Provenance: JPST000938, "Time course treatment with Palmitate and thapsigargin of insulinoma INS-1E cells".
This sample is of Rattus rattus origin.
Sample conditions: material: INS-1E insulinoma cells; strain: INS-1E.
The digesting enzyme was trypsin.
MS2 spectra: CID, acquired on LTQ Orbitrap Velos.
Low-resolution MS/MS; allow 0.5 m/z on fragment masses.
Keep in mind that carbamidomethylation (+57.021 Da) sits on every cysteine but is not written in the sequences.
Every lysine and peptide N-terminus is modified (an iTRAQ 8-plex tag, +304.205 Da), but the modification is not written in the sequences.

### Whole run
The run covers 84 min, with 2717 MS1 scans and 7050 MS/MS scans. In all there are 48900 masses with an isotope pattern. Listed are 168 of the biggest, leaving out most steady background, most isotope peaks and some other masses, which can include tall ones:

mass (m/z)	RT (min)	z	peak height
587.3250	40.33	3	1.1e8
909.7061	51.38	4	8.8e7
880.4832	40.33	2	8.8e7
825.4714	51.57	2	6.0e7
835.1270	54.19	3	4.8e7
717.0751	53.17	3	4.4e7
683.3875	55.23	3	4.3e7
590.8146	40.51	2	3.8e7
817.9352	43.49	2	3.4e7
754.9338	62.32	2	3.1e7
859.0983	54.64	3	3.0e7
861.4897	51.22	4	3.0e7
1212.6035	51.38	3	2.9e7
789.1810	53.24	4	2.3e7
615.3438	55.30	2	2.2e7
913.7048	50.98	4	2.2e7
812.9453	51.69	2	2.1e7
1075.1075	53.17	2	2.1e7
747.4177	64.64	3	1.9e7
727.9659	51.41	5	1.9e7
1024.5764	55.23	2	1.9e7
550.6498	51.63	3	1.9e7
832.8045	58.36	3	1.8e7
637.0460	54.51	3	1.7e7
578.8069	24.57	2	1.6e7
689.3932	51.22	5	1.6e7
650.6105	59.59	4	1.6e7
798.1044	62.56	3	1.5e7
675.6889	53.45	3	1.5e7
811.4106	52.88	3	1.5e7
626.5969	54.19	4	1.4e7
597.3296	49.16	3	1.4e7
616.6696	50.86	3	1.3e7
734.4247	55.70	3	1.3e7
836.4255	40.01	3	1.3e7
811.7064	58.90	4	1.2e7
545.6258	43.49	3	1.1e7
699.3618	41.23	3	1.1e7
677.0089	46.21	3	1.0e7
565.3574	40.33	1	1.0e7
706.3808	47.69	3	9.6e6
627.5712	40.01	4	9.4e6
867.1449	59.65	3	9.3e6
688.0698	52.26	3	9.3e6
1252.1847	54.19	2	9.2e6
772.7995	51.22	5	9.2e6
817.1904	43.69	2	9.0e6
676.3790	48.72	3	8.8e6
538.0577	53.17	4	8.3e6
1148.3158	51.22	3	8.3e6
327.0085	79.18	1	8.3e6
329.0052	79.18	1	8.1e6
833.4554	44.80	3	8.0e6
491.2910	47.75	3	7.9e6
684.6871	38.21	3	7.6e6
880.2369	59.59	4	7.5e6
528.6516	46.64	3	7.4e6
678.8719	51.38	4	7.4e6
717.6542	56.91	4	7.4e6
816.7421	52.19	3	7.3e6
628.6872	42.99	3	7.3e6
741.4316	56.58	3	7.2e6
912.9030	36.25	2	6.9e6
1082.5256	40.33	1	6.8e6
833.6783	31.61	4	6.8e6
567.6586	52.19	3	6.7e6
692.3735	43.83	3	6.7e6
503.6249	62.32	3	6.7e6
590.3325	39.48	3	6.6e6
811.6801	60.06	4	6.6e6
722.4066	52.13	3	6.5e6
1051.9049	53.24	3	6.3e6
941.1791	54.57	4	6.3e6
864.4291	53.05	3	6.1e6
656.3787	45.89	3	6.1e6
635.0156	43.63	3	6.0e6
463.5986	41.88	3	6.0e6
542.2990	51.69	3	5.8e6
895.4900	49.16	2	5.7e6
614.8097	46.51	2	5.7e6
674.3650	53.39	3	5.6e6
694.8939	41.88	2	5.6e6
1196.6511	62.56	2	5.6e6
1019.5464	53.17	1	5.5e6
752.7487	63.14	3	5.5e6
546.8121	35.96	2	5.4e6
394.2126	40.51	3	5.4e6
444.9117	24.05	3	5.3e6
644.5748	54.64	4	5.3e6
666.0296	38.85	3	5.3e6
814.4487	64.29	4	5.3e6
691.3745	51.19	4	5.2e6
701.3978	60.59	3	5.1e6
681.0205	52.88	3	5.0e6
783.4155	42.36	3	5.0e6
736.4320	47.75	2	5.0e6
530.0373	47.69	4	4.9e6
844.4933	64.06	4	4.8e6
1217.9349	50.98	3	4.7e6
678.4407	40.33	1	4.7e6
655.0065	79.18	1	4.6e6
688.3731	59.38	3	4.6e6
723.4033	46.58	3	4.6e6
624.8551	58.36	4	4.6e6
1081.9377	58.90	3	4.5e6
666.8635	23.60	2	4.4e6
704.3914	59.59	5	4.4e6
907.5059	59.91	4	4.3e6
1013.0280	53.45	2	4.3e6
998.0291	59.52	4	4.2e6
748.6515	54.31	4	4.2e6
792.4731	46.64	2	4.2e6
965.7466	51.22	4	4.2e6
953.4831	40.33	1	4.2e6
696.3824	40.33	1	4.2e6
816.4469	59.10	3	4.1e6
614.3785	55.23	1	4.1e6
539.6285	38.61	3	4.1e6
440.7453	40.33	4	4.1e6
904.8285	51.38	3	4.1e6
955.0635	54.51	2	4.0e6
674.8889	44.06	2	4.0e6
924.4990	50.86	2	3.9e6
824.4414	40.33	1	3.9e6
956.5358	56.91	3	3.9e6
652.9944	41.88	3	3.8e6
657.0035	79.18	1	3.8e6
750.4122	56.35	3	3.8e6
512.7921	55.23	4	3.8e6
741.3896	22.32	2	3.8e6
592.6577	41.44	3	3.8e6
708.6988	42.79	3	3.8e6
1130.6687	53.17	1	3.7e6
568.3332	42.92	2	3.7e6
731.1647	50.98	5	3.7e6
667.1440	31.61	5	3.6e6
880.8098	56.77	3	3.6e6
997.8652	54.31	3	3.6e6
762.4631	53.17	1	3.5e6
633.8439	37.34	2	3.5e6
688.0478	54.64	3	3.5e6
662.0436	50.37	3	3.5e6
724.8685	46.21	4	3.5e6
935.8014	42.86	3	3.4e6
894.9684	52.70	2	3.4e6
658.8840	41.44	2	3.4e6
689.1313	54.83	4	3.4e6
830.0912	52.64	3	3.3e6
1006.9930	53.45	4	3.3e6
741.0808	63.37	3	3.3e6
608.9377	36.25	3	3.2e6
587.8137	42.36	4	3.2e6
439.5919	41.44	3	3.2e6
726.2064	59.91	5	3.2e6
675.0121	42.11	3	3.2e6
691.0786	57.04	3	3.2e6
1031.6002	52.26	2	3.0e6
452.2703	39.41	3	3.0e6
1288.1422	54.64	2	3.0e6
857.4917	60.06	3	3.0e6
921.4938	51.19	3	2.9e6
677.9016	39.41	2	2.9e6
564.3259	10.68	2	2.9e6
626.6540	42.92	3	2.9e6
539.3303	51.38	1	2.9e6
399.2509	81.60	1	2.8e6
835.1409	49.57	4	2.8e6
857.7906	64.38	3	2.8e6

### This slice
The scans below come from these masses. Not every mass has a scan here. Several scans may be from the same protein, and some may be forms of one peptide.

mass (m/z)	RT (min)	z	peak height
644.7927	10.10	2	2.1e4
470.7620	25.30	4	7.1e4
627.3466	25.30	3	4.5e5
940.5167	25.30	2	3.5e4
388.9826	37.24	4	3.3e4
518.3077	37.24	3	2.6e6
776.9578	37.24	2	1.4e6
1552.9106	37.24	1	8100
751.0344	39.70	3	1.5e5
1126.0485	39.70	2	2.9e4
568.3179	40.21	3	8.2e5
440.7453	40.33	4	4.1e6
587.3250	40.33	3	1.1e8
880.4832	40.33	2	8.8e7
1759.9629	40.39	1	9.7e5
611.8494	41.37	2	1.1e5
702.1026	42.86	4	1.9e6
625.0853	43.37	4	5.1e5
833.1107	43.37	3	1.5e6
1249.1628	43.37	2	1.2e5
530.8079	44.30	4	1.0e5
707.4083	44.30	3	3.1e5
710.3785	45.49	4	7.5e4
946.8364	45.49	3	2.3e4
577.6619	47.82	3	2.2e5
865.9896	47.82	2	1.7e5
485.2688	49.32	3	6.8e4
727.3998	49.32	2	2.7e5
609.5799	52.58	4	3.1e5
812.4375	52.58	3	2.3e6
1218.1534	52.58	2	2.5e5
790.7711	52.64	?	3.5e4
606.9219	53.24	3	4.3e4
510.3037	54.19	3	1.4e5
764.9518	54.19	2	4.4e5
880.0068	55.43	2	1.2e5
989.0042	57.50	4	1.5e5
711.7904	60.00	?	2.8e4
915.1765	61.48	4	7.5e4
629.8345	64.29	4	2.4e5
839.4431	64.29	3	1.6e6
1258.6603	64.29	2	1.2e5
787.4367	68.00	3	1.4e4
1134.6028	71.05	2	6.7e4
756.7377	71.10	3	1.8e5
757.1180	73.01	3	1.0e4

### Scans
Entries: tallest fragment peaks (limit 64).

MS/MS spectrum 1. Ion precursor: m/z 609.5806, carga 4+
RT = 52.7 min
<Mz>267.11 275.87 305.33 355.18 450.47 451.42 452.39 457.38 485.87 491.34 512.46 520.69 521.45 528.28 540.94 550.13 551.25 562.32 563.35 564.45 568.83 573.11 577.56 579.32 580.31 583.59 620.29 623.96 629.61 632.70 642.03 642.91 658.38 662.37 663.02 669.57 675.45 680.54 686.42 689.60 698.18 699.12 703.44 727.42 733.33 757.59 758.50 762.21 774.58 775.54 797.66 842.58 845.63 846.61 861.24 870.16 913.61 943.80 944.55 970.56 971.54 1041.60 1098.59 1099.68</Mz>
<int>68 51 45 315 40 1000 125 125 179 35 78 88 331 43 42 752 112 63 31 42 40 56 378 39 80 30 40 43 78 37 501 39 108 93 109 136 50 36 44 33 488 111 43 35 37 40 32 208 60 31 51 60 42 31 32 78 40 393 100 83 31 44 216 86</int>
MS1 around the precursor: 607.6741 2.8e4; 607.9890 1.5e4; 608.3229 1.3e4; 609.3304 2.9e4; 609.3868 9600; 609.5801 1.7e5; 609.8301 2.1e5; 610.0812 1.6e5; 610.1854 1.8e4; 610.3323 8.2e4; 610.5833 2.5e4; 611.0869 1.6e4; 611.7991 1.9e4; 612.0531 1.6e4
Annotated peaks: [(451.42, "y(1)"), (520.69, "y(6)(2+)"), (577.56, "y(7)(2+)"), (669.57, "y(9)(2+)"), (698.18, "y(10)(2+)"), (762.21, "y(12)(2+)"), (797.66, "y(13)(2+)"), (580.31, "b(3)"), (727.42, "b(4)"), (842.58, "b(5)"), (913.61, "b(6)"), (457.38, "b(6)(2+)"), (970.56, "b(7)"), (485.87, "b(7)(2+)"), (1041.60, "b(8)"), (1098.59, "b(9)"), (642.03, "b(11)(2+)"), (870.16, "b(15)(2+)"), (943.80, "b(16)(2+)"), (562.32, "b(3)-H2O"), (550.13, "b(9)(2+) or y(2)"), (452.39, "y(1) M+1"), (563.35, "b(3)-H2O M+1"), (971.54, "b(7) M+1"), (1099.68, "b(9) M+1")]
Peptide: SSTFDAGAGIALNDNFVK (0.99)
Protein: Glyceraldehyde-3-phosphate dehydrogenase (Gapdh, P04797, Rattus norvegicus)

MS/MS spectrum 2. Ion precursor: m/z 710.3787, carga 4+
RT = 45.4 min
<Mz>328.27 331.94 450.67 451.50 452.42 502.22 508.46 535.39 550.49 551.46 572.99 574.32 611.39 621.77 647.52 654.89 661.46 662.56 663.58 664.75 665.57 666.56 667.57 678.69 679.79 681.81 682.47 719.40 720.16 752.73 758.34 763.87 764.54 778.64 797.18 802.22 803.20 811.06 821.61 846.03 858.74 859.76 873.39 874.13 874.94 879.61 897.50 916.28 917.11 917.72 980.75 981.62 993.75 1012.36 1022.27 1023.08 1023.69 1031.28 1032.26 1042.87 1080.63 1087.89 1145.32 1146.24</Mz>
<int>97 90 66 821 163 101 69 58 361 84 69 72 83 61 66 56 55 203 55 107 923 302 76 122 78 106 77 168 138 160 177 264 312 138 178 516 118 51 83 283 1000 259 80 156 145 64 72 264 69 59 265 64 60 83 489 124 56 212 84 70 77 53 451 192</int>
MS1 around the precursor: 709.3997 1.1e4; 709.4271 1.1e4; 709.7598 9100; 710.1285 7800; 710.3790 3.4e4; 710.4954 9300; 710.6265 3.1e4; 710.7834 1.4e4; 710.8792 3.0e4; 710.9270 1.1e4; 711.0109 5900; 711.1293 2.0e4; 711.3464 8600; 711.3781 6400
Annotated peaks: [(451.50, "y(1)"), (550.49, "y(2)"), (665.57, "y(3)"), (778.64, "y(4)"), (879.61, "y(5)"), (752.73, "b(7)(2+)"), (802.22, "b(8)(2+)"), (858.74, "b(9)(2+)"), (916.28, "b(10)(2+)"), (1031.28, "b(12)(2+)"), (1087.89, "b(13)(2+)"), (1145.32, "b(14)(2+)"), (647.52, "y(3)-H2O"), (1022.27, "b(12)-H2O(2+)"), (980.75, "b(11)(2+) or b(3)-H2O"), (452.42, "y(1) M+1"), (551.46, "y(2) M+1"), (666.56, "y(3) M+1")]
Peptide: NKM(+15.99)DENM(+15.99)VIDETLDVK (0.99)
Protein: Amyloid beta precursor like protein 2 (Aplp2, P15943, Rattus norvegicus)

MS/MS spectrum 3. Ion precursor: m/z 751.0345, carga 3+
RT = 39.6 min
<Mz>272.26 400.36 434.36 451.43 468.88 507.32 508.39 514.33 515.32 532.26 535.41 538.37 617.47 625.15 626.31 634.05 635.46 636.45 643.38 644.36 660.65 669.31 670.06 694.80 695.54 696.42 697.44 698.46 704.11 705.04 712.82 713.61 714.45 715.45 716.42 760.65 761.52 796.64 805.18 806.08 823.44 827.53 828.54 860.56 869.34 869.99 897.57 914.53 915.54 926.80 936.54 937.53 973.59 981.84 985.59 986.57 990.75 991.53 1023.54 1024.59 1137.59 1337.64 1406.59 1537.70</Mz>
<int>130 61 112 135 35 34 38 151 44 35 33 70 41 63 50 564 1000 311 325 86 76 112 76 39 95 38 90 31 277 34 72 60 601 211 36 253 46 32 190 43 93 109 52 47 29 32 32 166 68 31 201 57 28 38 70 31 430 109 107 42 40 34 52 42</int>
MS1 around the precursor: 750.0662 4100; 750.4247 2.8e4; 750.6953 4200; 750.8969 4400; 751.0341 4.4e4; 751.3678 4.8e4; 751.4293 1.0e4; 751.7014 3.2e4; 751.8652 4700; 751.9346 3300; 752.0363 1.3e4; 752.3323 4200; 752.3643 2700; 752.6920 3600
Annotated peaks: [(272.26, "y(2)"), (400.36, "y(3)"), (514.33, "y(4)"), (643.38, "y(5)"), (714.45, "y(6)"), (827.53, "y(7)"), (914.53, "y(8)"), (985.59, "y(9)"), (434.36, "b(1)"), (535.41, "b(2)"), (695.54, "b(3)"), (823.44, "b(4)"), (936.54, "b(5)"), (1023.54, "b(6)"), (1137.59, "b(7)"), (634.05, "b(8)(2+)"), (1337.64, "b(9)"), (669.31, "b(9)(2+)"), (712.82, "b(10)(2+)"), (1537.70, "b(11)"), (805.18, "b(12)(2+)"), (990.75, "b(15)(2+)"), (697.44, "y(6)-NH3"), (704.11, "b(10)-H2O(2+)"), (760.65, "b(11)-H2O(2+)"), (860.56, "b(13)-H2O(2+)"), (507.32, "a(2)"), (515.32, "y(4) M+1"), (644.36, "y(5) M+1"), (698.46, "y(6)-NH3 M+1"), (715.45, "y(6) M+1"), (828.54, "y(7) M+1"), (915.54, "y(8) M+1"), (937.53, "b(5) M+1"), (986.57, "y(9) M+1"), (1024.59, "b(6) M+1")]
Peptide: ETCQLSNEASIAENQPR (0.99)
Protein: POP1 homolog, ribonuclease P/MRP subunit (Pop1, D4AE75, Rattus norvegicus)

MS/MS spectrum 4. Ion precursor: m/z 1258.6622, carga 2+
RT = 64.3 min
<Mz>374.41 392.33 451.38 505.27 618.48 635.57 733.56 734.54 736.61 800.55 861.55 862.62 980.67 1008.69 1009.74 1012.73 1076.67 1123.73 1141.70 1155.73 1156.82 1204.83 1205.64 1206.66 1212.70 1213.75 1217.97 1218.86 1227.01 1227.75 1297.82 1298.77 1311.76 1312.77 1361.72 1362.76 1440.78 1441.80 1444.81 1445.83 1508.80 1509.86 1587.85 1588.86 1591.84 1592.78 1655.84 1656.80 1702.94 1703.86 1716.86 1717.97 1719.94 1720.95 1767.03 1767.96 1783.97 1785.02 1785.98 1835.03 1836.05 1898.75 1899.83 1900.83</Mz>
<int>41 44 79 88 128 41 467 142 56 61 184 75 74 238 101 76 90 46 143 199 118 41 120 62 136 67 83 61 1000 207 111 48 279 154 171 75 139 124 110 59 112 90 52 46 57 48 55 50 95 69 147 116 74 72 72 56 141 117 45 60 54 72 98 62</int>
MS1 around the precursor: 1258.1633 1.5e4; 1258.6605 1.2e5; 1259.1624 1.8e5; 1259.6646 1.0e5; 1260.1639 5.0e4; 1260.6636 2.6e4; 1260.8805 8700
Annotated peaks: [(451.38, "y(1)"), (800.55, "y(4)"), (1076.67, "y(6)"), (1205.64, "y(7)"), (1361.72, "y(9)"), (1508.80, "y(10)"), (1655.84, "y(11)"), (1783.97, "y(12)"), (392.33, "b(1)"), (505.27, "b(2)"), (618.48, "b(3)"), (733.56, "b(4)"), (861.55, "b(5)"), (1008.69, "b(6)"), (1155.73, "b(7)"), (1212.70, "b(8)"), (1311.76, "b(9)"), (1440.78, "b(10)"), (1587.85, "b(11)"), (1716.86, "b(12)"), (1767.03, "y(12)-NH3"), (980.67, "a(6)"), (734.54, "b(4) M+1"), (862.62, "b(5) M+1"), (1009.74, "b(6) M+1"), (1156.82, "b(7) M+1"), (1206.66, "y(7) M+1"), (1213.75, "b(8) M+1"), (1312.77, "b(9) M+1"), (1362.76, "y(9) M+1"), (1441.80, "b(10) M+1"), (1509.86, "y(10) M+1"), (1588.86, "b(11) M+1"), (1656.80, "y(11) M+1"), (1717.97, "b(12) M+1"), (1767.96, "y(12)-NH3 M+1"), (1785.02, "y(12) M+1")]
Peptide: SLIDQFFGVEFETTM(+15.99)K (0.99)
Protein: Ubiquitin carboxyl-terminal hydrolase (Usp14, Q5U2N2, Rattus norvegicus)

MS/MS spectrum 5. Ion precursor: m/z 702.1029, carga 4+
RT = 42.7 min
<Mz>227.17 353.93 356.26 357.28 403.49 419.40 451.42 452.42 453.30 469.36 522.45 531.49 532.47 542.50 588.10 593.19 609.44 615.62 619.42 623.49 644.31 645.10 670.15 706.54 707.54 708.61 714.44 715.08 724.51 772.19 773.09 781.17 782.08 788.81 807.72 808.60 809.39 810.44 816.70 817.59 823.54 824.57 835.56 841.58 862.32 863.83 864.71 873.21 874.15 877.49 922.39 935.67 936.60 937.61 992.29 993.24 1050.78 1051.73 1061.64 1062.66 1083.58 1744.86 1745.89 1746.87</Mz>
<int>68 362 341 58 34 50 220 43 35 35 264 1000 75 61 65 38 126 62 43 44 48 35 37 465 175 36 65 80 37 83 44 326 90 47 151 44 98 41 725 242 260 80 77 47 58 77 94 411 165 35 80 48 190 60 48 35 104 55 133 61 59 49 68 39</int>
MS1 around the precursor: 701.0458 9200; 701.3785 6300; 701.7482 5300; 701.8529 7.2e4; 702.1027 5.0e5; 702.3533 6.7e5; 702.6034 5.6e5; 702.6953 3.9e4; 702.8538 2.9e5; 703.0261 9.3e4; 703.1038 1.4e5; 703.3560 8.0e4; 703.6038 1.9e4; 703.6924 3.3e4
Annotated peaks: [(451.42, "y(1)"), (522.45, "y(2)"), (609.44, "y(3)"), (706.54, "y(4)"), (353.93, "y(4)(2+)"), (835.56, "y(5)"), (1061.64, "y(7)"), (531.49, "y(7)(2+)"), (588.10, "y(8)(2+)"), (935.67, "y(15)(2+)"), (992.29, "y(16)(2+)"), (419.40, "b(1)"), (724.51, "b(4)"), (823.54, "b(5)"), (936.60, "b(6)"), (781.17, "b(12)(2+)"), (816.70, "b(13)(2+)"), (1744.86, "b(14)"), (873.21, "b(14)(2+)"), (1050.78, "b(17)(2+)"), (714.44, "b(11)-H2O(2+)"), (772.19, "b(12)-H2O(2+)"), (807.72, "b(13)-H2O(2+)"), (452.42, "y(1) M+1"), (707.54, "y(4) M+1"), (824.57, "b(5) M+1"), (937.61, "b(6) M+1"), (1062.66, "y(7) M+1")]
Peptide: NGM(+15.99)TVLMM(+31.99)GSADALPEEPSAK (0.40); alternatively NGM(+15.99)TVLM(+31.99)MGSADALPEEPSAK (0.40); alternatively NGMTVLM(+31.99)M(+15.99)GSADALPEEPSAK (0.10)
These differ only in where the modification sits.
Protein: Ubiquitin carboxyl-terminal hydrolase (Usp14, Q5U2N2, Rattus norvegicus)

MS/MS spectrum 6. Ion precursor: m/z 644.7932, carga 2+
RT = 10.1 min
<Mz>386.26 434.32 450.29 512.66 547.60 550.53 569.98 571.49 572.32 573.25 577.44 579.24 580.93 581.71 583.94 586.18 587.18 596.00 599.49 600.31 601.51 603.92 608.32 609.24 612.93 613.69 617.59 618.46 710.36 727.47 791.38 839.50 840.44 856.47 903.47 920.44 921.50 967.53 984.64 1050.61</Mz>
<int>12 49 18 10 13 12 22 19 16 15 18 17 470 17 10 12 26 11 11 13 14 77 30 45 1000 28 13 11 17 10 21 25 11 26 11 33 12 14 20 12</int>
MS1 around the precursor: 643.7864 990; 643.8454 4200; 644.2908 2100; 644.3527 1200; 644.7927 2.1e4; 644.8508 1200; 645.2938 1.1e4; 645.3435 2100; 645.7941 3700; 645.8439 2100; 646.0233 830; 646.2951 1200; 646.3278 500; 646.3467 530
Annotated peaks: [(434.32, "b(1)"), (839.50, "b(4)"), (840.44, "b(4) M+1")]
Peptide: EM(+15.99)EEQM(+15.99)R (0.99)
Protein: Splicing factor proline and glutamine rich (Sfpq, A0ABZ3NND6, Rattus norvegicus)

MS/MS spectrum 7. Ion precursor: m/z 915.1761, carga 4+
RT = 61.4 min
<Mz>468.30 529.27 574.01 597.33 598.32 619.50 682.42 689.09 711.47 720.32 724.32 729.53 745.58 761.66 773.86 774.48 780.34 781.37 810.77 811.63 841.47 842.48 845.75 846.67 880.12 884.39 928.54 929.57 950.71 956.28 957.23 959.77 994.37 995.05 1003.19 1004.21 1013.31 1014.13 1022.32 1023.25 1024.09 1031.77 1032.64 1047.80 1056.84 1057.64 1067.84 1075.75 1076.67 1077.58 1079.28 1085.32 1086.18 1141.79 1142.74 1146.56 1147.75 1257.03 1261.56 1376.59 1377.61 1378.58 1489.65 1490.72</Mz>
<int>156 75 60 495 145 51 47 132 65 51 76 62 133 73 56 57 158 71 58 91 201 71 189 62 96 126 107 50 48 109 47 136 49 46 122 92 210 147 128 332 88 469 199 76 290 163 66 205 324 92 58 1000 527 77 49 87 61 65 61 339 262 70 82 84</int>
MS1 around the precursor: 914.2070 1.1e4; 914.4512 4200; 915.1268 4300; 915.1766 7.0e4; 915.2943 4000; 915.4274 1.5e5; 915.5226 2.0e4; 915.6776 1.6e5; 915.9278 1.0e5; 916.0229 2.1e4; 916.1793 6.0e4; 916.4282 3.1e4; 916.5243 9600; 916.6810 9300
Annotated peaks: nothing assigned
Peptide: unidentified

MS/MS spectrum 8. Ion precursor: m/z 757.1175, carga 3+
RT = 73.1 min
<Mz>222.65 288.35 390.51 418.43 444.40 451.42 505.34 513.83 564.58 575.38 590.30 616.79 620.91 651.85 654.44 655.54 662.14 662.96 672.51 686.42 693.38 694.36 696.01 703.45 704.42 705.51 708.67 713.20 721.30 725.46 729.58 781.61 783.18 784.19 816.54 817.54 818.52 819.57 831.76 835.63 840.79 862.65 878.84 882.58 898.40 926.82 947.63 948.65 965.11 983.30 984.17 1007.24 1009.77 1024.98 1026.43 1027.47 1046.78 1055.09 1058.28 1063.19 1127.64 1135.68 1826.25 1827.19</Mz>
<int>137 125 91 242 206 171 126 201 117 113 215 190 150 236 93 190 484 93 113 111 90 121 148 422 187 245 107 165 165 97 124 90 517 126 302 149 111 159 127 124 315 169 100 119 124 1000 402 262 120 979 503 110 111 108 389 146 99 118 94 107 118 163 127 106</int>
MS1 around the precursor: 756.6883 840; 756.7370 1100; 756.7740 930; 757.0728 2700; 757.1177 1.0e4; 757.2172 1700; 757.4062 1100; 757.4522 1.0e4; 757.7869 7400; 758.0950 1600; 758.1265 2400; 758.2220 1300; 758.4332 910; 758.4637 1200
Annotated peaks: [(288.35, "y(2)"), (444.40, "y(3)"), (672.51, "y(5)"), (662.14, "y(11)(2+)"), (783.18, "y(13)(2+)"), (840.79, "y(14)(2+)"), (898.40, "y(15)(2+)"), (926.82, "y(16)(2+)"), (418.43, "b(1)"), (705.51, "b(4)"), (947.63, "b(6)"), (686.42, "b(10)(2+)"), (1826.25, "b(14)"), (654.44, "y(5)-H2O"), (655.54, "y(5)-NH3"), (831.76, "y(14)-H2O(2+)"), (564.58, "b(8)-H2O(2+)"), (620.91, "b(9)-H2O(2+)"), (390.51, "a(1)"), (948.65, "b(6) M+1"), (1827.19, "b(14) M+1")]
Peptide: LGDDLEPTLLLLLDRLR (0.99)
Protein: Cullin-associated NEDD8-dissociated protein 2 (Cand2, Q9R0L4, Rattus norvegicus)

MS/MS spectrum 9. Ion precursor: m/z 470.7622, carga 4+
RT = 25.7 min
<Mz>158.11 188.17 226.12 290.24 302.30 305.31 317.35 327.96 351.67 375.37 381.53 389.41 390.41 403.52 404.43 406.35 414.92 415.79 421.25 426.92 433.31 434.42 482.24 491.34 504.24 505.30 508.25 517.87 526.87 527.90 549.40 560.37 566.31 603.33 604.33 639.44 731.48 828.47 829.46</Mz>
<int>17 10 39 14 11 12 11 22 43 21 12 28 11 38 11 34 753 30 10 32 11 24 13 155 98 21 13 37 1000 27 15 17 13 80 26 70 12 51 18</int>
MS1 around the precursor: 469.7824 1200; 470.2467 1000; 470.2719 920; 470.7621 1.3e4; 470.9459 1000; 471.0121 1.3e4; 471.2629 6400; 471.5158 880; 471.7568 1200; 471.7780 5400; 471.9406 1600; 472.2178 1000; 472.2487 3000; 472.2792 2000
Annotated peaks: [(389.41, "y(3)"), (504.24, "y(4)"), (603.33, "y(5)"), (828.47, "y(7)"), (414.92, "y(7)(2+)"), (434.42, "b(1)"), (491.34, "b(3)(2+)"), (526.87, "b(4)(2+)"), (639.44, "b(6)(2+)"), (505.30, "y(4) M+1"), (604.33, "y(5) M+1"), (829.46, "y(7) M+1")]
Peptide: EDKAPQVDVDR (0.99)
Protein: Glycine--tRNA ligase (Gars1, Q5I0G4, Rattus norvegicus)

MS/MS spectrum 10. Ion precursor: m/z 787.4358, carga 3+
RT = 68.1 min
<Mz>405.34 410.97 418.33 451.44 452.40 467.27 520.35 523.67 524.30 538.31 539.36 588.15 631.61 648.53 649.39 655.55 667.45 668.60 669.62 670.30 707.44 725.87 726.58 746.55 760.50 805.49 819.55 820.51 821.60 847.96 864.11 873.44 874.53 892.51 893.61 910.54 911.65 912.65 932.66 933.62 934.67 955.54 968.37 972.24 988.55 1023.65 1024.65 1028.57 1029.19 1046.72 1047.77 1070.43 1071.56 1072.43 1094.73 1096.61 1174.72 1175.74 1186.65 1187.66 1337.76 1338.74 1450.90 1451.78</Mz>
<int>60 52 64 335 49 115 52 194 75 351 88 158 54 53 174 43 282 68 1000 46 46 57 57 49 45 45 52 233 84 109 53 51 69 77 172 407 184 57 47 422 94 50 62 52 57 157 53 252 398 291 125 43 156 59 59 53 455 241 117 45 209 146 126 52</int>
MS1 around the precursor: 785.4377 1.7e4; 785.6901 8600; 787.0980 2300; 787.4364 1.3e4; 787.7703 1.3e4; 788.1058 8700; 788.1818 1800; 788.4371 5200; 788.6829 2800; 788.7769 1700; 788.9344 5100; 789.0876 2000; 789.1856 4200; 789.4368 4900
Annotated peaks: [(451.44, "y(1)"), (538.31, "y(2)"), (667.45, "y(3)"), (910.54, "y(5)"), (1023.65, "y(6)"), (1186.65, "y(7)"), (972.24, "y(13)(2+)"), (418.33, "b(1)"), (707.44, "b(3)"), (820.51, "b(4)"), (933.62, "b(5)"), (1046.72, "b(6)"), (1174.72, "b(7)"), (588.15, "b(7)(2+)"), (1337.76, "b(8)"), (669.62, "b(8)(2+)"), (1450.90, "b(9)"), (847.96, "b(11)(2+)"), (955.54, "b(13)(2+)"), (520.35, "y(2)-H2O"), (1028.57, "b(6)-H2O"), (452.40, "y(1) M+1"), (539.36, "y(2) M+1"), (668.60, "y(3) M+1"), (821.60, "b(4) M+1"), (911.65, "y(5) M+1"), (934.67, "b(5) M+1"), (1024.65, "y(6) M+1"), (1047.77, "b(6) M+1"), (1175.74, "b(7) M+1"), (1187.66, "y(7) M+1"), (1338.74, "b(8) M+1"), (1451.78, "b(9) M+1")]
Peptide: ICEILLQYLQDESK (0.99)
Protein: Sentrin-specific protease 2 (Senp2, Q9EQE1, Rattus norvegicus)

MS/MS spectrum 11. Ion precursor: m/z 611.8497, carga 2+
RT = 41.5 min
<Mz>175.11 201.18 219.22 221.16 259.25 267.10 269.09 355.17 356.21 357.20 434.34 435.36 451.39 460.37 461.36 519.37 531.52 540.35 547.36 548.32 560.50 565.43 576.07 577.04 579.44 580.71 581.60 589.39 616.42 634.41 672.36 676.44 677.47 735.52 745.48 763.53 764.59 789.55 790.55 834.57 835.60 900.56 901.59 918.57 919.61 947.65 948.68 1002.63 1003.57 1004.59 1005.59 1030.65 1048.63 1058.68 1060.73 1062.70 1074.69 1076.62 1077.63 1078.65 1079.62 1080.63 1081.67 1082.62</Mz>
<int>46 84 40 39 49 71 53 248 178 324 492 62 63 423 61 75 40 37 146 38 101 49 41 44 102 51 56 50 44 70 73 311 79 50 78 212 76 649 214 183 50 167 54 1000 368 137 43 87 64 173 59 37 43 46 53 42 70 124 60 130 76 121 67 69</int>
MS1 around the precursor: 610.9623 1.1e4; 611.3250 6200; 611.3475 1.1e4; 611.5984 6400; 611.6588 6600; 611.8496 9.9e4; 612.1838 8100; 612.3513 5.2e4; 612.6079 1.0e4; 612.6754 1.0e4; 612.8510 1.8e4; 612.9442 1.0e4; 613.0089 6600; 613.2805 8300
Annotated peaks: [(175.11, "y(1)"), (460.37, "y(4)"), (589.39, "y(5)"), (676.44, "y(6)"), (789.55, "y(7)"), (434.34, "b(1)"), (547.36, "b(2)"), (634.41, "b(3)"), (763.53, "b(4)"), (834.57, "b(5)"), (947.65, "b(6)"), (1048.63, "b(7)"), (259.25, "y(2)-NH3"), (616.42, "b(3)-H2O"), (745.48, "b(4)-H2O"), (1030.65, "b(7)-H2O"), (519.37, "a(2)"), (735.52, "a(4)"), (435.36, "b(1) M+1"), (461.36, "y(4) M+1"), (548.32, "b(2) M+1"), (677.47, "y(6) M+1"), (764.59, "b(4) M+1"), (790.55, "y(7) M+1"), (835.60, "b(5) M+1"), (948.68, "b(6) M+1")]
Peptide: ELSEALTR (0.99)
Protein: Glycine--tRNA ligase (Gars1, Q5I0G4, Rattus norvegicus)

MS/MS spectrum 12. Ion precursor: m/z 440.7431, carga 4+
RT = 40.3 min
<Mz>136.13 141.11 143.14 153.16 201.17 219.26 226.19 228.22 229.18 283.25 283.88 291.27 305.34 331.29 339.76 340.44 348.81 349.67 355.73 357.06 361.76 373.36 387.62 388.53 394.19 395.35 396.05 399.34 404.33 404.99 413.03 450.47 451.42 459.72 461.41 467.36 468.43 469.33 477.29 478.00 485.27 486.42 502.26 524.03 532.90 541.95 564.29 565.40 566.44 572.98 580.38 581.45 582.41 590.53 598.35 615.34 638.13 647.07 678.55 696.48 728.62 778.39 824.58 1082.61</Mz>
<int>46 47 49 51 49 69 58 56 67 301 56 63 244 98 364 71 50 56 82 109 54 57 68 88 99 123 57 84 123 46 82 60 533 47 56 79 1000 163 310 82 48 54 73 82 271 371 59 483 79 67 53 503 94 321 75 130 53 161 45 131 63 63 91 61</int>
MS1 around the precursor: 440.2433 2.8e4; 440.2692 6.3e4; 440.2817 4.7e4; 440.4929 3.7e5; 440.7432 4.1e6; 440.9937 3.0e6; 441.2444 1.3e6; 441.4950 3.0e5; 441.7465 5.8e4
Annotated peaks: [(451.42, "y(1)"), (565.40, "y(2)"), (283.25, "y(2)(2+)"), (678.55, "y(3)"), (339.76, "y(3)(2+)"), (404.33, "y(4)(2+)"), (590.53, "y(7)(2+)"), (647.07, "y(8)(2+)"), (581.45, "b(2)"), (696.48, "b(3)"), (824.58, "b(4)"), (413.03, "b(4)(2+)"), (477.29, "b(5)(2+)"), (1082.61, "b(6)"), (541.95, "b(6)(2+)"), (598.35, "b(7)(2+)"), (395.35, "y(4)-H2O(2+)"), (524.03, "y(6)-H2O(2+)"), (468.43, "b(1) or b(5)-H2O(2+)"), (532.90, "y(6)(2+) or b(6)-H2O(2+)"), (136.13, "Imm-Y"), (566.44, "y(2) M+1"), (582.41, "b(2) M+1")]
Peptide: YIDQEELNK (0.90)
Protein: Heat shock protein HSP 90-beta (Hsp90ab1, P34058, Rattus norvegicus) (or a close relative)

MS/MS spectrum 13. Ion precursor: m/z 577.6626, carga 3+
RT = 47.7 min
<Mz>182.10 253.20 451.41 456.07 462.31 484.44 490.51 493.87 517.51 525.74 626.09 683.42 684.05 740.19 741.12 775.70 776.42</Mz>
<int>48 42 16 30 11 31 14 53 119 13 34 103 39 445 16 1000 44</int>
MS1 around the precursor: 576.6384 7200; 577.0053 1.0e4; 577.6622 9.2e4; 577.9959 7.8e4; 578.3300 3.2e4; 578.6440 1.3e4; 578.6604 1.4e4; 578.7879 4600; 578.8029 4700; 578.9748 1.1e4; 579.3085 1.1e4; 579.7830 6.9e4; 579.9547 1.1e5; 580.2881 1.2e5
Annotated peaks: [(182.10, "y(1)"), (253.20, "y(2)"), (626.09, "b(6)(2+)"), (683.42, "b(7)(2+)"), (740.19, "b(8)(2+)"), (775.70, "b(9)(2+)")]
Peptide: KLEAAEDIAY (0.99)
Protein: Prohibitin 1 (Phb1, P67779, Rattus norvegicus)

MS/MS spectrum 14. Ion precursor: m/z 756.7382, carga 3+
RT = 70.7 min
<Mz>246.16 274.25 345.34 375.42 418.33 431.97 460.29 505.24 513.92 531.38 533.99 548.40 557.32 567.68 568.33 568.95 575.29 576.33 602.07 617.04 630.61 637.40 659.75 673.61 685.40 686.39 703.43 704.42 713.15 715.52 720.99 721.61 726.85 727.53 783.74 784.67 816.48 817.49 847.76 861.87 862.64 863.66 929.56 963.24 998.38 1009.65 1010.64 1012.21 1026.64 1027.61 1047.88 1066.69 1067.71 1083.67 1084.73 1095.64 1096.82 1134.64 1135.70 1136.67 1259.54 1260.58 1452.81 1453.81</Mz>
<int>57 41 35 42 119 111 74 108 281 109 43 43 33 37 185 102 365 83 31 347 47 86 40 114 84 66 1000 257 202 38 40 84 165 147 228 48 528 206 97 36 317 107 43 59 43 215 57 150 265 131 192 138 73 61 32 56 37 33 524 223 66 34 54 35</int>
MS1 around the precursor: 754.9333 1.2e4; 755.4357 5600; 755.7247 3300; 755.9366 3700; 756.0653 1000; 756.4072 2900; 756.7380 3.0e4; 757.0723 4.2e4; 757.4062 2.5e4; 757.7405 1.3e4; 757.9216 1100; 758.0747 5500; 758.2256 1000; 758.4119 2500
Annotated peaks: [(703.43, "y(6)"), (1259.54, "y(11)"), (630.61, "y(11)(2+)"), (847.76, "y(15)(2+)"), (418.33, "b(1)"), (1009.65, "b(6)"), (505.24, "b(6)(2+)"), (783.74, "b(11)(2+)"), (1047.88, "b(16)(2+)"), (685.40, "y(6)-H2O"), (557.32, "b(2)-NH3"), (704.42, "y(6) M+1"), (1010.64, "b(6) M+1"), (1260.58, "y(11) M+1")]
Peptide: LRTCSSVTVAWLGTQER (0.90)
Protein: Protein NDNF (Ndnf, A0ABK0LE57, Rattus norvegicus)

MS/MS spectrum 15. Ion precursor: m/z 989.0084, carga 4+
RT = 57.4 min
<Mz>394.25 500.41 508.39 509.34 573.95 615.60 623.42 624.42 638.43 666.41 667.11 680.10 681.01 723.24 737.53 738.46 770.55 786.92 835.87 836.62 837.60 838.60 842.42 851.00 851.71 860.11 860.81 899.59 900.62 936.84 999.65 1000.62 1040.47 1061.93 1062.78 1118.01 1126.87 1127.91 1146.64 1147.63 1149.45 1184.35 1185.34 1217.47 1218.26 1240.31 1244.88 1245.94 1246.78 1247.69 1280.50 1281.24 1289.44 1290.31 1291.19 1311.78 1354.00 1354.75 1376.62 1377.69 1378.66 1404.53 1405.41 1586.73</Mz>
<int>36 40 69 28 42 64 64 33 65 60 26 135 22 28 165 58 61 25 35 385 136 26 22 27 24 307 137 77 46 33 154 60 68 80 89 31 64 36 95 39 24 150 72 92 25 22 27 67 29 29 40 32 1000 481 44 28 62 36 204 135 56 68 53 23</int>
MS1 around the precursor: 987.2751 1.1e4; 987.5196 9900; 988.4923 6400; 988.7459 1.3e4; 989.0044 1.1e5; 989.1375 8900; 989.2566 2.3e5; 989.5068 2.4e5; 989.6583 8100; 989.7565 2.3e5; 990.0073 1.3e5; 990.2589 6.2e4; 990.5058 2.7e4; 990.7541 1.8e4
Annotated peaks: [(508.39, "y(2)"), (623.42, "y(3)"), (770.55, "y(4)"), (899.59, "y(5)"), (1061.93, "y(12)(2+)"), (1126.87, "y(13)(2+)"), (1184.35, "y(14)(2+)"), (1289.44, "y(16)(2+)"), (860.11, "y(16)(3+)"), (1354.00, "y(17)(2+)"), (1404.53, "y(18)(2+)"), (638.43, "b(3)"), (737.53, "b(4)"), (836.62, "b(5)"), (999.65, "b(6)"), (1146.64, "b(7)"), (1376.62, "b(9)"), (1311.78, "b(19)(2+)"), (624.42, "y(3) M+1"), (738.46, "b(4) M+1"), (837.60, "b(5) M+1"), (1000.62, "b(6) M+1"), (1147.63, "b(7) M+1"), (1377.69, "b(9) M+1")]
Peptide: GFEVVYM(+15.99)TEPIDEYCVQQLKEFDGK (0.99)
Protein: Heat shock protein HSP 90-beta (Hsp90ab1, P34058, Rattus norvegicus)

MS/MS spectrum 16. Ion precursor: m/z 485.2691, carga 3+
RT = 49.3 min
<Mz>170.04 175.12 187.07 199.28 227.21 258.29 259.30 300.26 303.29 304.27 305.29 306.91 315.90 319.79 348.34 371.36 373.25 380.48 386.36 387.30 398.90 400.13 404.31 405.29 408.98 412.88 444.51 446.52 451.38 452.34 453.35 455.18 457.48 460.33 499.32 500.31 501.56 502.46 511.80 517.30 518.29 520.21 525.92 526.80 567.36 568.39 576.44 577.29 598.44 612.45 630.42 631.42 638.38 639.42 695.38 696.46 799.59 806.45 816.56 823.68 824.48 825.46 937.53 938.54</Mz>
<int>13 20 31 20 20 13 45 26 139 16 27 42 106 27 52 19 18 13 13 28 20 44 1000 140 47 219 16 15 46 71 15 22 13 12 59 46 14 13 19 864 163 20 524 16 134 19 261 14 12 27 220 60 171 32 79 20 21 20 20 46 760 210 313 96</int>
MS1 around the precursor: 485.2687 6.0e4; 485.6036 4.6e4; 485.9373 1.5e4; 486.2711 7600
Annotated peaks: [(175.12, "y(1)"), (303.29, "y(2)"), (404.31, "y(3)"), (517.30, "y(4)"), (259.30, "y(4)(2+)"), (630.42, "y(5)"), (315.90, "y(5)(2+)"), (408.98, "y(7)(2+)"), (452.34, "b(1)"), (567.36, "b(2)"), (638.38, "b(3)"), (695.38, "b(4)"), (824.48, "b(5)"), (412.88, "b(5)(2+)"), (937.53, "b(6)"), (525.92, "b(7)(2+)"), (576.44, "b(8)(2+)"), (387.30, "y(3)-NH3"), (499.32, "y(4)-H2O"), (612.45, "y(5)-H2O"), (405.29, "y(3) M+1"), (453.35, "b(1) M+1"), (518.29, "y(4) M+1"), (568.39, "b(2) M+1"), (639.42, "b(3) M+1"), (696.46, "b(4) M+1"), (825.46, "b(5) M+1"), (938.54, "b(6) M+1")]
Peptide: FDAGELITQR (0.99)
Protein: Prohibitin 1 (Phb1, P67779, Rattus norvegicus)

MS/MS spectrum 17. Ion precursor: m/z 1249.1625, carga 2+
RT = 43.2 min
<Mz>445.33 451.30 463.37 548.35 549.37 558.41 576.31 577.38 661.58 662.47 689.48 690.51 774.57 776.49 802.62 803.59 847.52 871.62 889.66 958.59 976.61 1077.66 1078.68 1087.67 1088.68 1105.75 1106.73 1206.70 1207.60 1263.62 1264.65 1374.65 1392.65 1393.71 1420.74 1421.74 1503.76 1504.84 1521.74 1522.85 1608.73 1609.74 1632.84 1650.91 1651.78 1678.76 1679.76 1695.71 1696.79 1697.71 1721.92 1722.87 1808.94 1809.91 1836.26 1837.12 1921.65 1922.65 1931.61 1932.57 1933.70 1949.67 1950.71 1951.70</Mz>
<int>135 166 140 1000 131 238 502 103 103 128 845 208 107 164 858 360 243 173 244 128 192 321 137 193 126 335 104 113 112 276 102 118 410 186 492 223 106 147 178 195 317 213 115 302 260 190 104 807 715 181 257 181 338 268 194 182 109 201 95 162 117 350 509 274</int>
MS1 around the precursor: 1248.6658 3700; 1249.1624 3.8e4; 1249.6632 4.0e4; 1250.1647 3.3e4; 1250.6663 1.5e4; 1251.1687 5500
Annotated peaks: [(451.30, "y(1)"), (662.47, "y(3)"), (776.49, "y(4)"), (847.52, "y(5)"), (1077.66, "y(7)"), (1206.70, "y(8)"), (1263.62, "y(9)"), (1392.65, "y(10)"), (1608.73, "y(12)"), (1695.71, "y(13)"), (1808.94, "y(14)"), (463.37, "b(2)"), (576.31, "b(3)"), (689.48, "b(4)"), (802.62, "b(5)"), (889.66, "b(6)"), (1105.75, "b(8)"), (1420.74, "b(11)"), (1650.91, "b(13)"), (1721.92, "b(14)"), (1374.65, "y(10)-H2O"), (1678.76, "y(13)-NH3"), (445.33, "b(2)-H2O"), (558.41, "b(3)-H2O"), (871.62, "b(6)-H2O"), (1087.67, "b(8)-H2O"), (1632.84, "b(13)-H2O"), (661.58, "a(4)"), (774.57, "a(5)"), (548.35, "y(2) or a(3)"), (958.59, "b(7)-H2O or y(6)-H2O"), (976.61, "b(7) or y(6)"), (1503.76, "b(12)-H2O or y(11)-H2O"), (1521.74, "y(11) or b(12)"), (577.38, "b(3) M+1"), (690.51, "b(4) M+1"), (803.59, "b(5) M+1"), (1078.68, "y(7) M+1"), (1088.68, "b(8)-H2O M+1"), (1106.73, "b(8) M+1"), (1264.65, "y(9) M+1"), (1393.71, "y(10) M+1"), (1421.74, "b(11) M+1"), (1609.74, "y(12) M+1"), (1651.78, "b(13) M+1"), (1679.76, "y(13)-NH3 M+1"), (1696.79, "y(13) M+1"), (1722.87, "b(14) M+1"), (1809.91, "y(14) M+1")]
Peptide: GTILISSEEGETEANNPK (0.99)
Protein: SUMO-activating enzyme subunit 2 (Uba2, B1WC32, Rattus norvegicus)

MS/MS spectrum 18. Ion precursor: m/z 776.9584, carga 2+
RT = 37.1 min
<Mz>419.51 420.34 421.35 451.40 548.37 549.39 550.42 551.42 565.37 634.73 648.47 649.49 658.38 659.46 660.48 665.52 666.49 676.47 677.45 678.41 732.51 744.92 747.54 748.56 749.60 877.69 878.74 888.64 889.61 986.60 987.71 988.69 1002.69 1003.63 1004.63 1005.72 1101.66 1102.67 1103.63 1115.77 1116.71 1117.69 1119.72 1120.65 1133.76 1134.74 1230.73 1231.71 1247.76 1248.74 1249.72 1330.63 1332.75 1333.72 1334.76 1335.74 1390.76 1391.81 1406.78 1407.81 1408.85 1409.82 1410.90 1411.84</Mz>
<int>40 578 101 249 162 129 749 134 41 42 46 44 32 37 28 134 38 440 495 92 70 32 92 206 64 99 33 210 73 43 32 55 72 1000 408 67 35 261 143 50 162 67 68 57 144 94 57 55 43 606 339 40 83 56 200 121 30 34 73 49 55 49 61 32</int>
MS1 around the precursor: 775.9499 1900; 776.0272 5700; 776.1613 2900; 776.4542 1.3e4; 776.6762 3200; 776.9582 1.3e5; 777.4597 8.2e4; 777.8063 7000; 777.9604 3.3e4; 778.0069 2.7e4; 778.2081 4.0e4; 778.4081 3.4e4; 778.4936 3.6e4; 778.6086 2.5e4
Annotated peaks: [(451.40, "y(1)"), (550.42, "y(2)"), (665.52, "y(3)"), (877.69, "y(5)"), (1133.76, "y(7)"), (420.34, "b(1)"), (548.37, "b(2)"), (676.47, "b(3)"), (888.64, "b(5)"), (1003.63, "b(6)"), (1102.67, "b(7)"), (988.69, "y(6)-NH3"), (1115.77, "y(7)-H2O"), (1116.71, "y(7)-NH3"), (658.38, "b(3)-H2O"), (659.46, "b(3)-NH3"), (986.60, "b(6)-NH3"), (747.54, "a(4)"), (421.35, "b(1) M+1"), (551.42, "y(2) M+1"), (666.49, "y(3) M+1"), (878.74, "y(5) M+1"), (889.61, "b(5) M+1"), (1004.63, "b(6) M+1"), (1103.63, "b(7) M+1"), (1117.69, "y(7)-NH3 M+1"), (1134.74, "y(7) M+1")]
Peptide: DQQVLDVK (0.99)
Protein: SUMO-activating enzyme subunit 2 (Uba2, B1WC32, Rattus norvegicus)

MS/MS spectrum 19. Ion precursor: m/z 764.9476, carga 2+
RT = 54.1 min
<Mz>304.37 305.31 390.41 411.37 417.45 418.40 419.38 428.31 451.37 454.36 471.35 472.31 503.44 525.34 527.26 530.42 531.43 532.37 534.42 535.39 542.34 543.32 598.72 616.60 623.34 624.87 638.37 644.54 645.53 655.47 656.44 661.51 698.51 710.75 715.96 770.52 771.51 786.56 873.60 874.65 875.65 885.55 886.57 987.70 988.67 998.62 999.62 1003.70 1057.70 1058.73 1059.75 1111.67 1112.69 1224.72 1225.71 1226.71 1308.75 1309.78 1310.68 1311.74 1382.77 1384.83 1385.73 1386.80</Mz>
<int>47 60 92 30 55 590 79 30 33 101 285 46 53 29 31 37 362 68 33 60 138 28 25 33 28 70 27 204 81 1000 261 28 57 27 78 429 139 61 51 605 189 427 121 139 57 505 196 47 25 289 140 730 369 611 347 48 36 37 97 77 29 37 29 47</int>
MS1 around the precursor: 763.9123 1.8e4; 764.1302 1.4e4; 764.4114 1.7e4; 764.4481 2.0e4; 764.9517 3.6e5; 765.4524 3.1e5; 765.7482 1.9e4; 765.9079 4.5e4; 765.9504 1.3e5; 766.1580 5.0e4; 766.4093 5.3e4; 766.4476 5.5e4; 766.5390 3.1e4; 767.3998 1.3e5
Annotated peaks: [(471.35, "y(4)"), (542.34, "y(5)"), (655.47, "y(6)"), (770.52, "y(7)"), (885.55, "y(8)"), (998.62, "y(9)"), (1111.67, "y(10)"), (418.40, "b(1)"), (531.43, "b(2)"), (644.54, "b(3)"), (874.65, "b(5)"), (987.70, "b(6)"), (1058.73, "b(7)"), (454.36, "y(4)-NH3"), (525.34, "y(5)-NH3"), (638.37, "y(6)-NH3"), (390.41, "a(1)"), (503.44, "a(2)"), (616.60, "a(3)"), (419.38, "b(1) M+1"), (472.31, "y(4) M+1"), (532.37, "b(2) M+1"), (543.32, "y(5) M+1"), (645.53, "b(3) M+1"), (656.44, "y(6) M+1"), (771.51, "y(7) M+1"), (875.65, "b(5) M+1"), (886.57, "y(8) M+1"), (988.67, "b(6) M+1"), (999.62, "y(9) M+1"), (1059.75, "b(7) M+1"), (1112.69, "y(10) M+1")]
Peptide: LLLDDLAPAQR (0.90)
Protein: rRNA methyltransferase 1, mitochondrial (Mrm1, D3ZK81, Rattus norvegicus)

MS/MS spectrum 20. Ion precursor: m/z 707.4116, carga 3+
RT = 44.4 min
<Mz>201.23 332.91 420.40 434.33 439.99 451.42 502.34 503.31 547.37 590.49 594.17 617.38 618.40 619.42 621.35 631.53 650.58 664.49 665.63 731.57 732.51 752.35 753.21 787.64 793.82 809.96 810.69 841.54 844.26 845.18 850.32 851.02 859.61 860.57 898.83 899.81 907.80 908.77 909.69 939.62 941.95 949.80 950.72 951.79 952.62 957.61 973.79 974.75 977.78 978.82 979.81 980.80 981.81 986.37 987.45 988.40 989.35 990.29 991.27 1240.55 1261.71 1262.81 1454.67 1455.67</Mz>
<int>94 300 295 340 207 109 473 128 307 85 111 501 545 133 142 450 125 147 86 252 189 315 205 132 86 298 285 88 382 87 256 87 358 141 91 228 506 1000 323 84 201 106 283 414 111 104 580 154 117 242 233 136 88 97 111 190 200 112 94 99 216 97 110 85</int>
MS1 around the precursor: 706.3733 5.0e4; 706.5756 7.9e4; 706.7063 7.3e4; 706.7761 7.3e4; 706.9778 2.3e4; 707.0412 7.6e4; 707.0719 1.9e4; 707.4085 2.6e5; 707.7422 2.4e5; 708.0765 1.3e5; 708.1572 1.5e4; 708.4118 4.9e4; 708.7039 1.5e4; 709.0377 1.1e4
Annotated peaks: [(502.34, "y(4)"), (617.38, "y(5)"), (1261.71, "y(8)"), (631.53, "y(8)(2+)"), (787.64, "y(11)(2+)"), (844.26, "y(12)(2+)"), (434.33, "b(1)"), (547.37, "b(2)"), (618.40, "b(3)"), (731.57, "b(4)"), (859.61, "b(5)"), (809.96, "b(9)(2+)"), (973.79, "b(12)(2+)"), (841.54, "b(5)-H2O"), (939.62, "b(6)-NH3"), (590.49, "a(3)"), (752.35, "b(8)(2+) or y(10)(2+)"), (503.31, "y(4) M+1"), (619.42, "b(3) M+1"), (860.57, "b(5) M+1"), (1262.81, "y(8) M+1")]
Peptide: ELALQPKDDIVDR (0.99)
Protein: Glycine--tRNA ligase (Gars1, Q5I0G4, Rattus norvegicus)

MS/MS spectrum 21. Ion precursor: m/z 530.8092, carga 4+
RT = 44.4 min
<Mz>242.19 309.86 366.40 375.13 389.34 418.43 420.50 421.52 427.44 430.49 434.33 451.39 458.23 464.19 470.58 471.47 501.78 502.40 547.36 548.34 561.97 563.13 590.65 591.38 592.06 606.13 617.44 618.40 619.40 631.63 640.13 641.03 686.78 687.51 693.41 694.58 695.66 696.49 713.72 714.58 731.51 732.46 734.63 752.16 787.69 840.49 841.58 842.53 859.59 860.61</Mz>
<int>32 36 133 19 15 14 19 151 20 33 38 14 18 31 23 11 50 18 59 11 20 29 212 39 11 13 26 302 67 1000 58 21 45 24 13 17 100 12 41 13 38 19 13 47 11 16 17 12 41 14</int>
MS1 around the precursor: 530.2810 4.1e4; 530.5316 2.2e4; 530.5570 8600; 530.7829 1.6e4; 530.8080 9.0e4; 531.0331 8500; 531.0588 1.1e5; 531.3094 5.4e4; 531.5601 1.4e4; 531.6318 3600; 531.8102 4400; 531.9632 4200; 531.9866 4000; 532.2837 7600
Same neutral mass as scan 20, at another charge and at about the same time. The peaks in common include that scan's b(1), b(2), b(3), b(4), b(5), y(5) and y(8)(2+).
Annotated peaks: [(617.44, "y(5)"), (631.63, "y(8)(2+)"), (421.52, "y(8)(3+)"), (695.66, "y(9)(2+)"), (752.16, "y(10)(2+)"), (434.33, "b(1)"), (547.36, "b(2)"), (618.40, "b(3)"), (731.51, "b(4)"), (859.59, "b(5)"), (366.40, "b(4)(2+) or y(6)(2+)"), (548.34, "b(2) M+1"), (619.40, "b(3) M+1"), (860.61, "b(5) M+1")]
Peptide: ELALQPKDDIVDR (0.99)
Protein: Glycine--tRNA ligase (Gars1, Q5I0G4, Rattus norvegicus)

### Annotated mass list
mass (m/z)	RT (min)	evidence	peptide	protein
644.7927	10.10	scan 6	EM(+15.99)EEQM(+15.99)R	Sfpq
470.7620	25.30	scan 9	EDKAPQVDVDR	Gars1
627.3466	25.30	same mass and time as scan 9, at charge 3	EDKAPQVDVDR	Gars1
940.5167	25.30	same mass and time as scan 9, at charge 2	EDKAPQVDVDR	Gars1
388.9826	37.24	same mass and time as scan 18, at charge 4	DQQVLDVK	Uba2
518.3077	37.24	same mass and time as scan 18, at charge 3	DQQVLDVK	Uba2
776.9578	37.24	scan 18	DQQVLDVK	Uba2
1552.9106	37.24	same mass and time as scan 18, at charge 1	DQQVLDVK	Uba2
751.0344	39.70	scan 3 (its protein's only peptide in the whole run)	ETCQLSNEASIAENQPR	Pop1 (rests on one peptide)
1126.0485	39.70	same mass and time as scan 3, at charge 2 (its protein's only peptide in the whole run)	ETCQLSNEASIAENQPR	Pop1 (rests on one peptide)
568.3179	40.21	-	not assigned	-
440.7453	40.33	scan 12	YIDQEELNK	Hsp90ab1 (or a close relative)
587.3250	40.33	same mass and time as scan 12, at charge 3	YIDQEELNK	Hsp90ab1 (or a close relative)
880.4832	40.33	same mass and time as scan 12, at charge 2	YIDQEELNK	Hsp90ab1 (or a close relative)
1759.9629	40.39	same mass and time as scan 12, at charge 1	YIDQEELNK	Hsp90ab1 (or a close relative)
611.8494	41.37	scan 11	ELSEALTR	Gars1
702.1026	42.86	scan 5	NGM(+15.99)TVLMM(+31.99)GSADALPEEPSAK (site uncertain)	Usp14
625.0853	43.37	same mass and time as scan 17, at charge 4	GTILISSEEGETEANNPK	Uba2
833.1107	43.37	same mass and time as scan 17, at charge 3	GTILISSEEGETEANNPK	Uba2
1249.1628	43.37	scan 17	GTILISSEEGETEANNPK	Uba2
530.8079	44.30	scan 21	ELALQPKDDIVDR	Gars1
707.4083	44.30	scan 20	ELALQPKDDIVDR	Gars1
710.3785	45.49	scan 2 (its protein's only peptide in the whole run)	NKM(+15.99)DENM(+15.99)VIDETLDVK	Aplp2 (rests on one peptide)
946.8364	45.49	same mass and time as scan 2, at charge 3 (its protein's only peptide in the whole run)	NKM(+15.99)DENM(+15.99)VIDETLDVK	Aplp2 (rests on one peptide)
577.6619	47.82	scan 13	KLEAAEDIAY	Phb1
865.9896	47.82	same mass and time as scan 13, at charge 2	KLEAAEDIAY	Phb1
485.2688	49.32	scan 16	FDAGELITQR	Phb1
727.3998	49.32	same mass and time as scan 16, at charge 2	FDAGELITQR	Phb1
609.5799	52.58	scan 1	SSTFDAGAGIALNDNFVK	Gapdh
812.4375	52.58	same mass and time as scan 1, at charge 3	SSTFDAGAGIALNDNFVK	Gapdh
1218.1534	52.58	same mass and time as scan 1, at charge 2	SSTFDAGAGIALNDNFVK	Gapdh
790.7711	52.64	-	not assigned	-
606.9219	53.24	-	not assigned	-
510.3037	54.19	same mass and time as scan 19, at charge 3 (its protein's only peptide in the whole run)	LLLDDLAPAQR	Mrm1 (rests on one peptide)
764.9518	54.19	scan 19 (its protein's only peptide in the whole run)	LLLDDLAPAQR	Mrm1 (rests on one peptide)
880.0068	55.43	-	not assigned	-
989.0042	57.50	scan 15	GFEVVYM(+15.99)TEPIDEYCVQQLKEFDGK	Hsp90ab1
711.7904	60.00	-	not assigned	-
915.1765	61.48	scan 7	not assigned	-
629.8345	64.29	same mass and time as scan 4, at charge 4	SLIDQFFGVEFETTM(+15.99)K	Usp14
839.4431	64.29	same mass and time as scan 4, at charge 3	SLIDQFFGVEFETTM(+15.99)K	Usp14
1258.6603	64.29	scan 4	SLIDQFFGVEFETTM(+15.99)K	Usp14
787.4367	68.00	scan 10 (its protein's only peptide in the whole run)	ICEILLQYLQDESK	Senp2 (rests on one peptide)
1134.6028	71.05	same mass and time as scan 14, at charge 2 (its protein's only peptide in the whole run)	LRTCSSVTVAWLGTQER	Ndnf (rests on one peptide)
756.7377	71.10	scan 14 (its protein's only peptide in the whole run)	LRTCSSVTVAWLGTQER	Ndnf (rests on one peptide)
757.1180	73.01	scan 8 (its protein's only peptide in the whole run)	LGDDLEPTLLLLLDRLR	Cand2 (rests on one peptide)

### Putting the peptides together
- Scans 4 and 5: 2 peptides of Ubiquitin carboxyl-terminal hydrolase (Usp14, Q5U2N2, Rattus norvegicus). These scans cover residues 65-85 and 241-256 of its 493 residues.
- Scans 9, 11, 20 and 21: 3 peptides of Glycine--tRNA ligase (Gars1, Q5I0G4, Rattus norvegicus). These scans cover residues 72-82, 98-110 and 622-629 of its 728 residues.
- Scans 12 and 15: 2 peptides of Heat shock protein HSP 90-beta (Hsp90ab1, P34058, Rattus norvegicus). These scans cover residues 276-284 and 507-531 of its 724 residues. 1 of the peptides could also come from a close relative.
- Scans 13 and 16: 2 peptides of Prohibitin 1 (Phb1, P67779, Rattus norvegicus). These scans cover residues 134-143 and 240-249 of its 272 residues.
- Scans 17 and 18: 2 peptides of SUMO-activating enzyme subunit 2 (Uba2, B1WC32, Rattus norvegicus). These scans cover residues 308-315 and 486-503 of its 639 residues.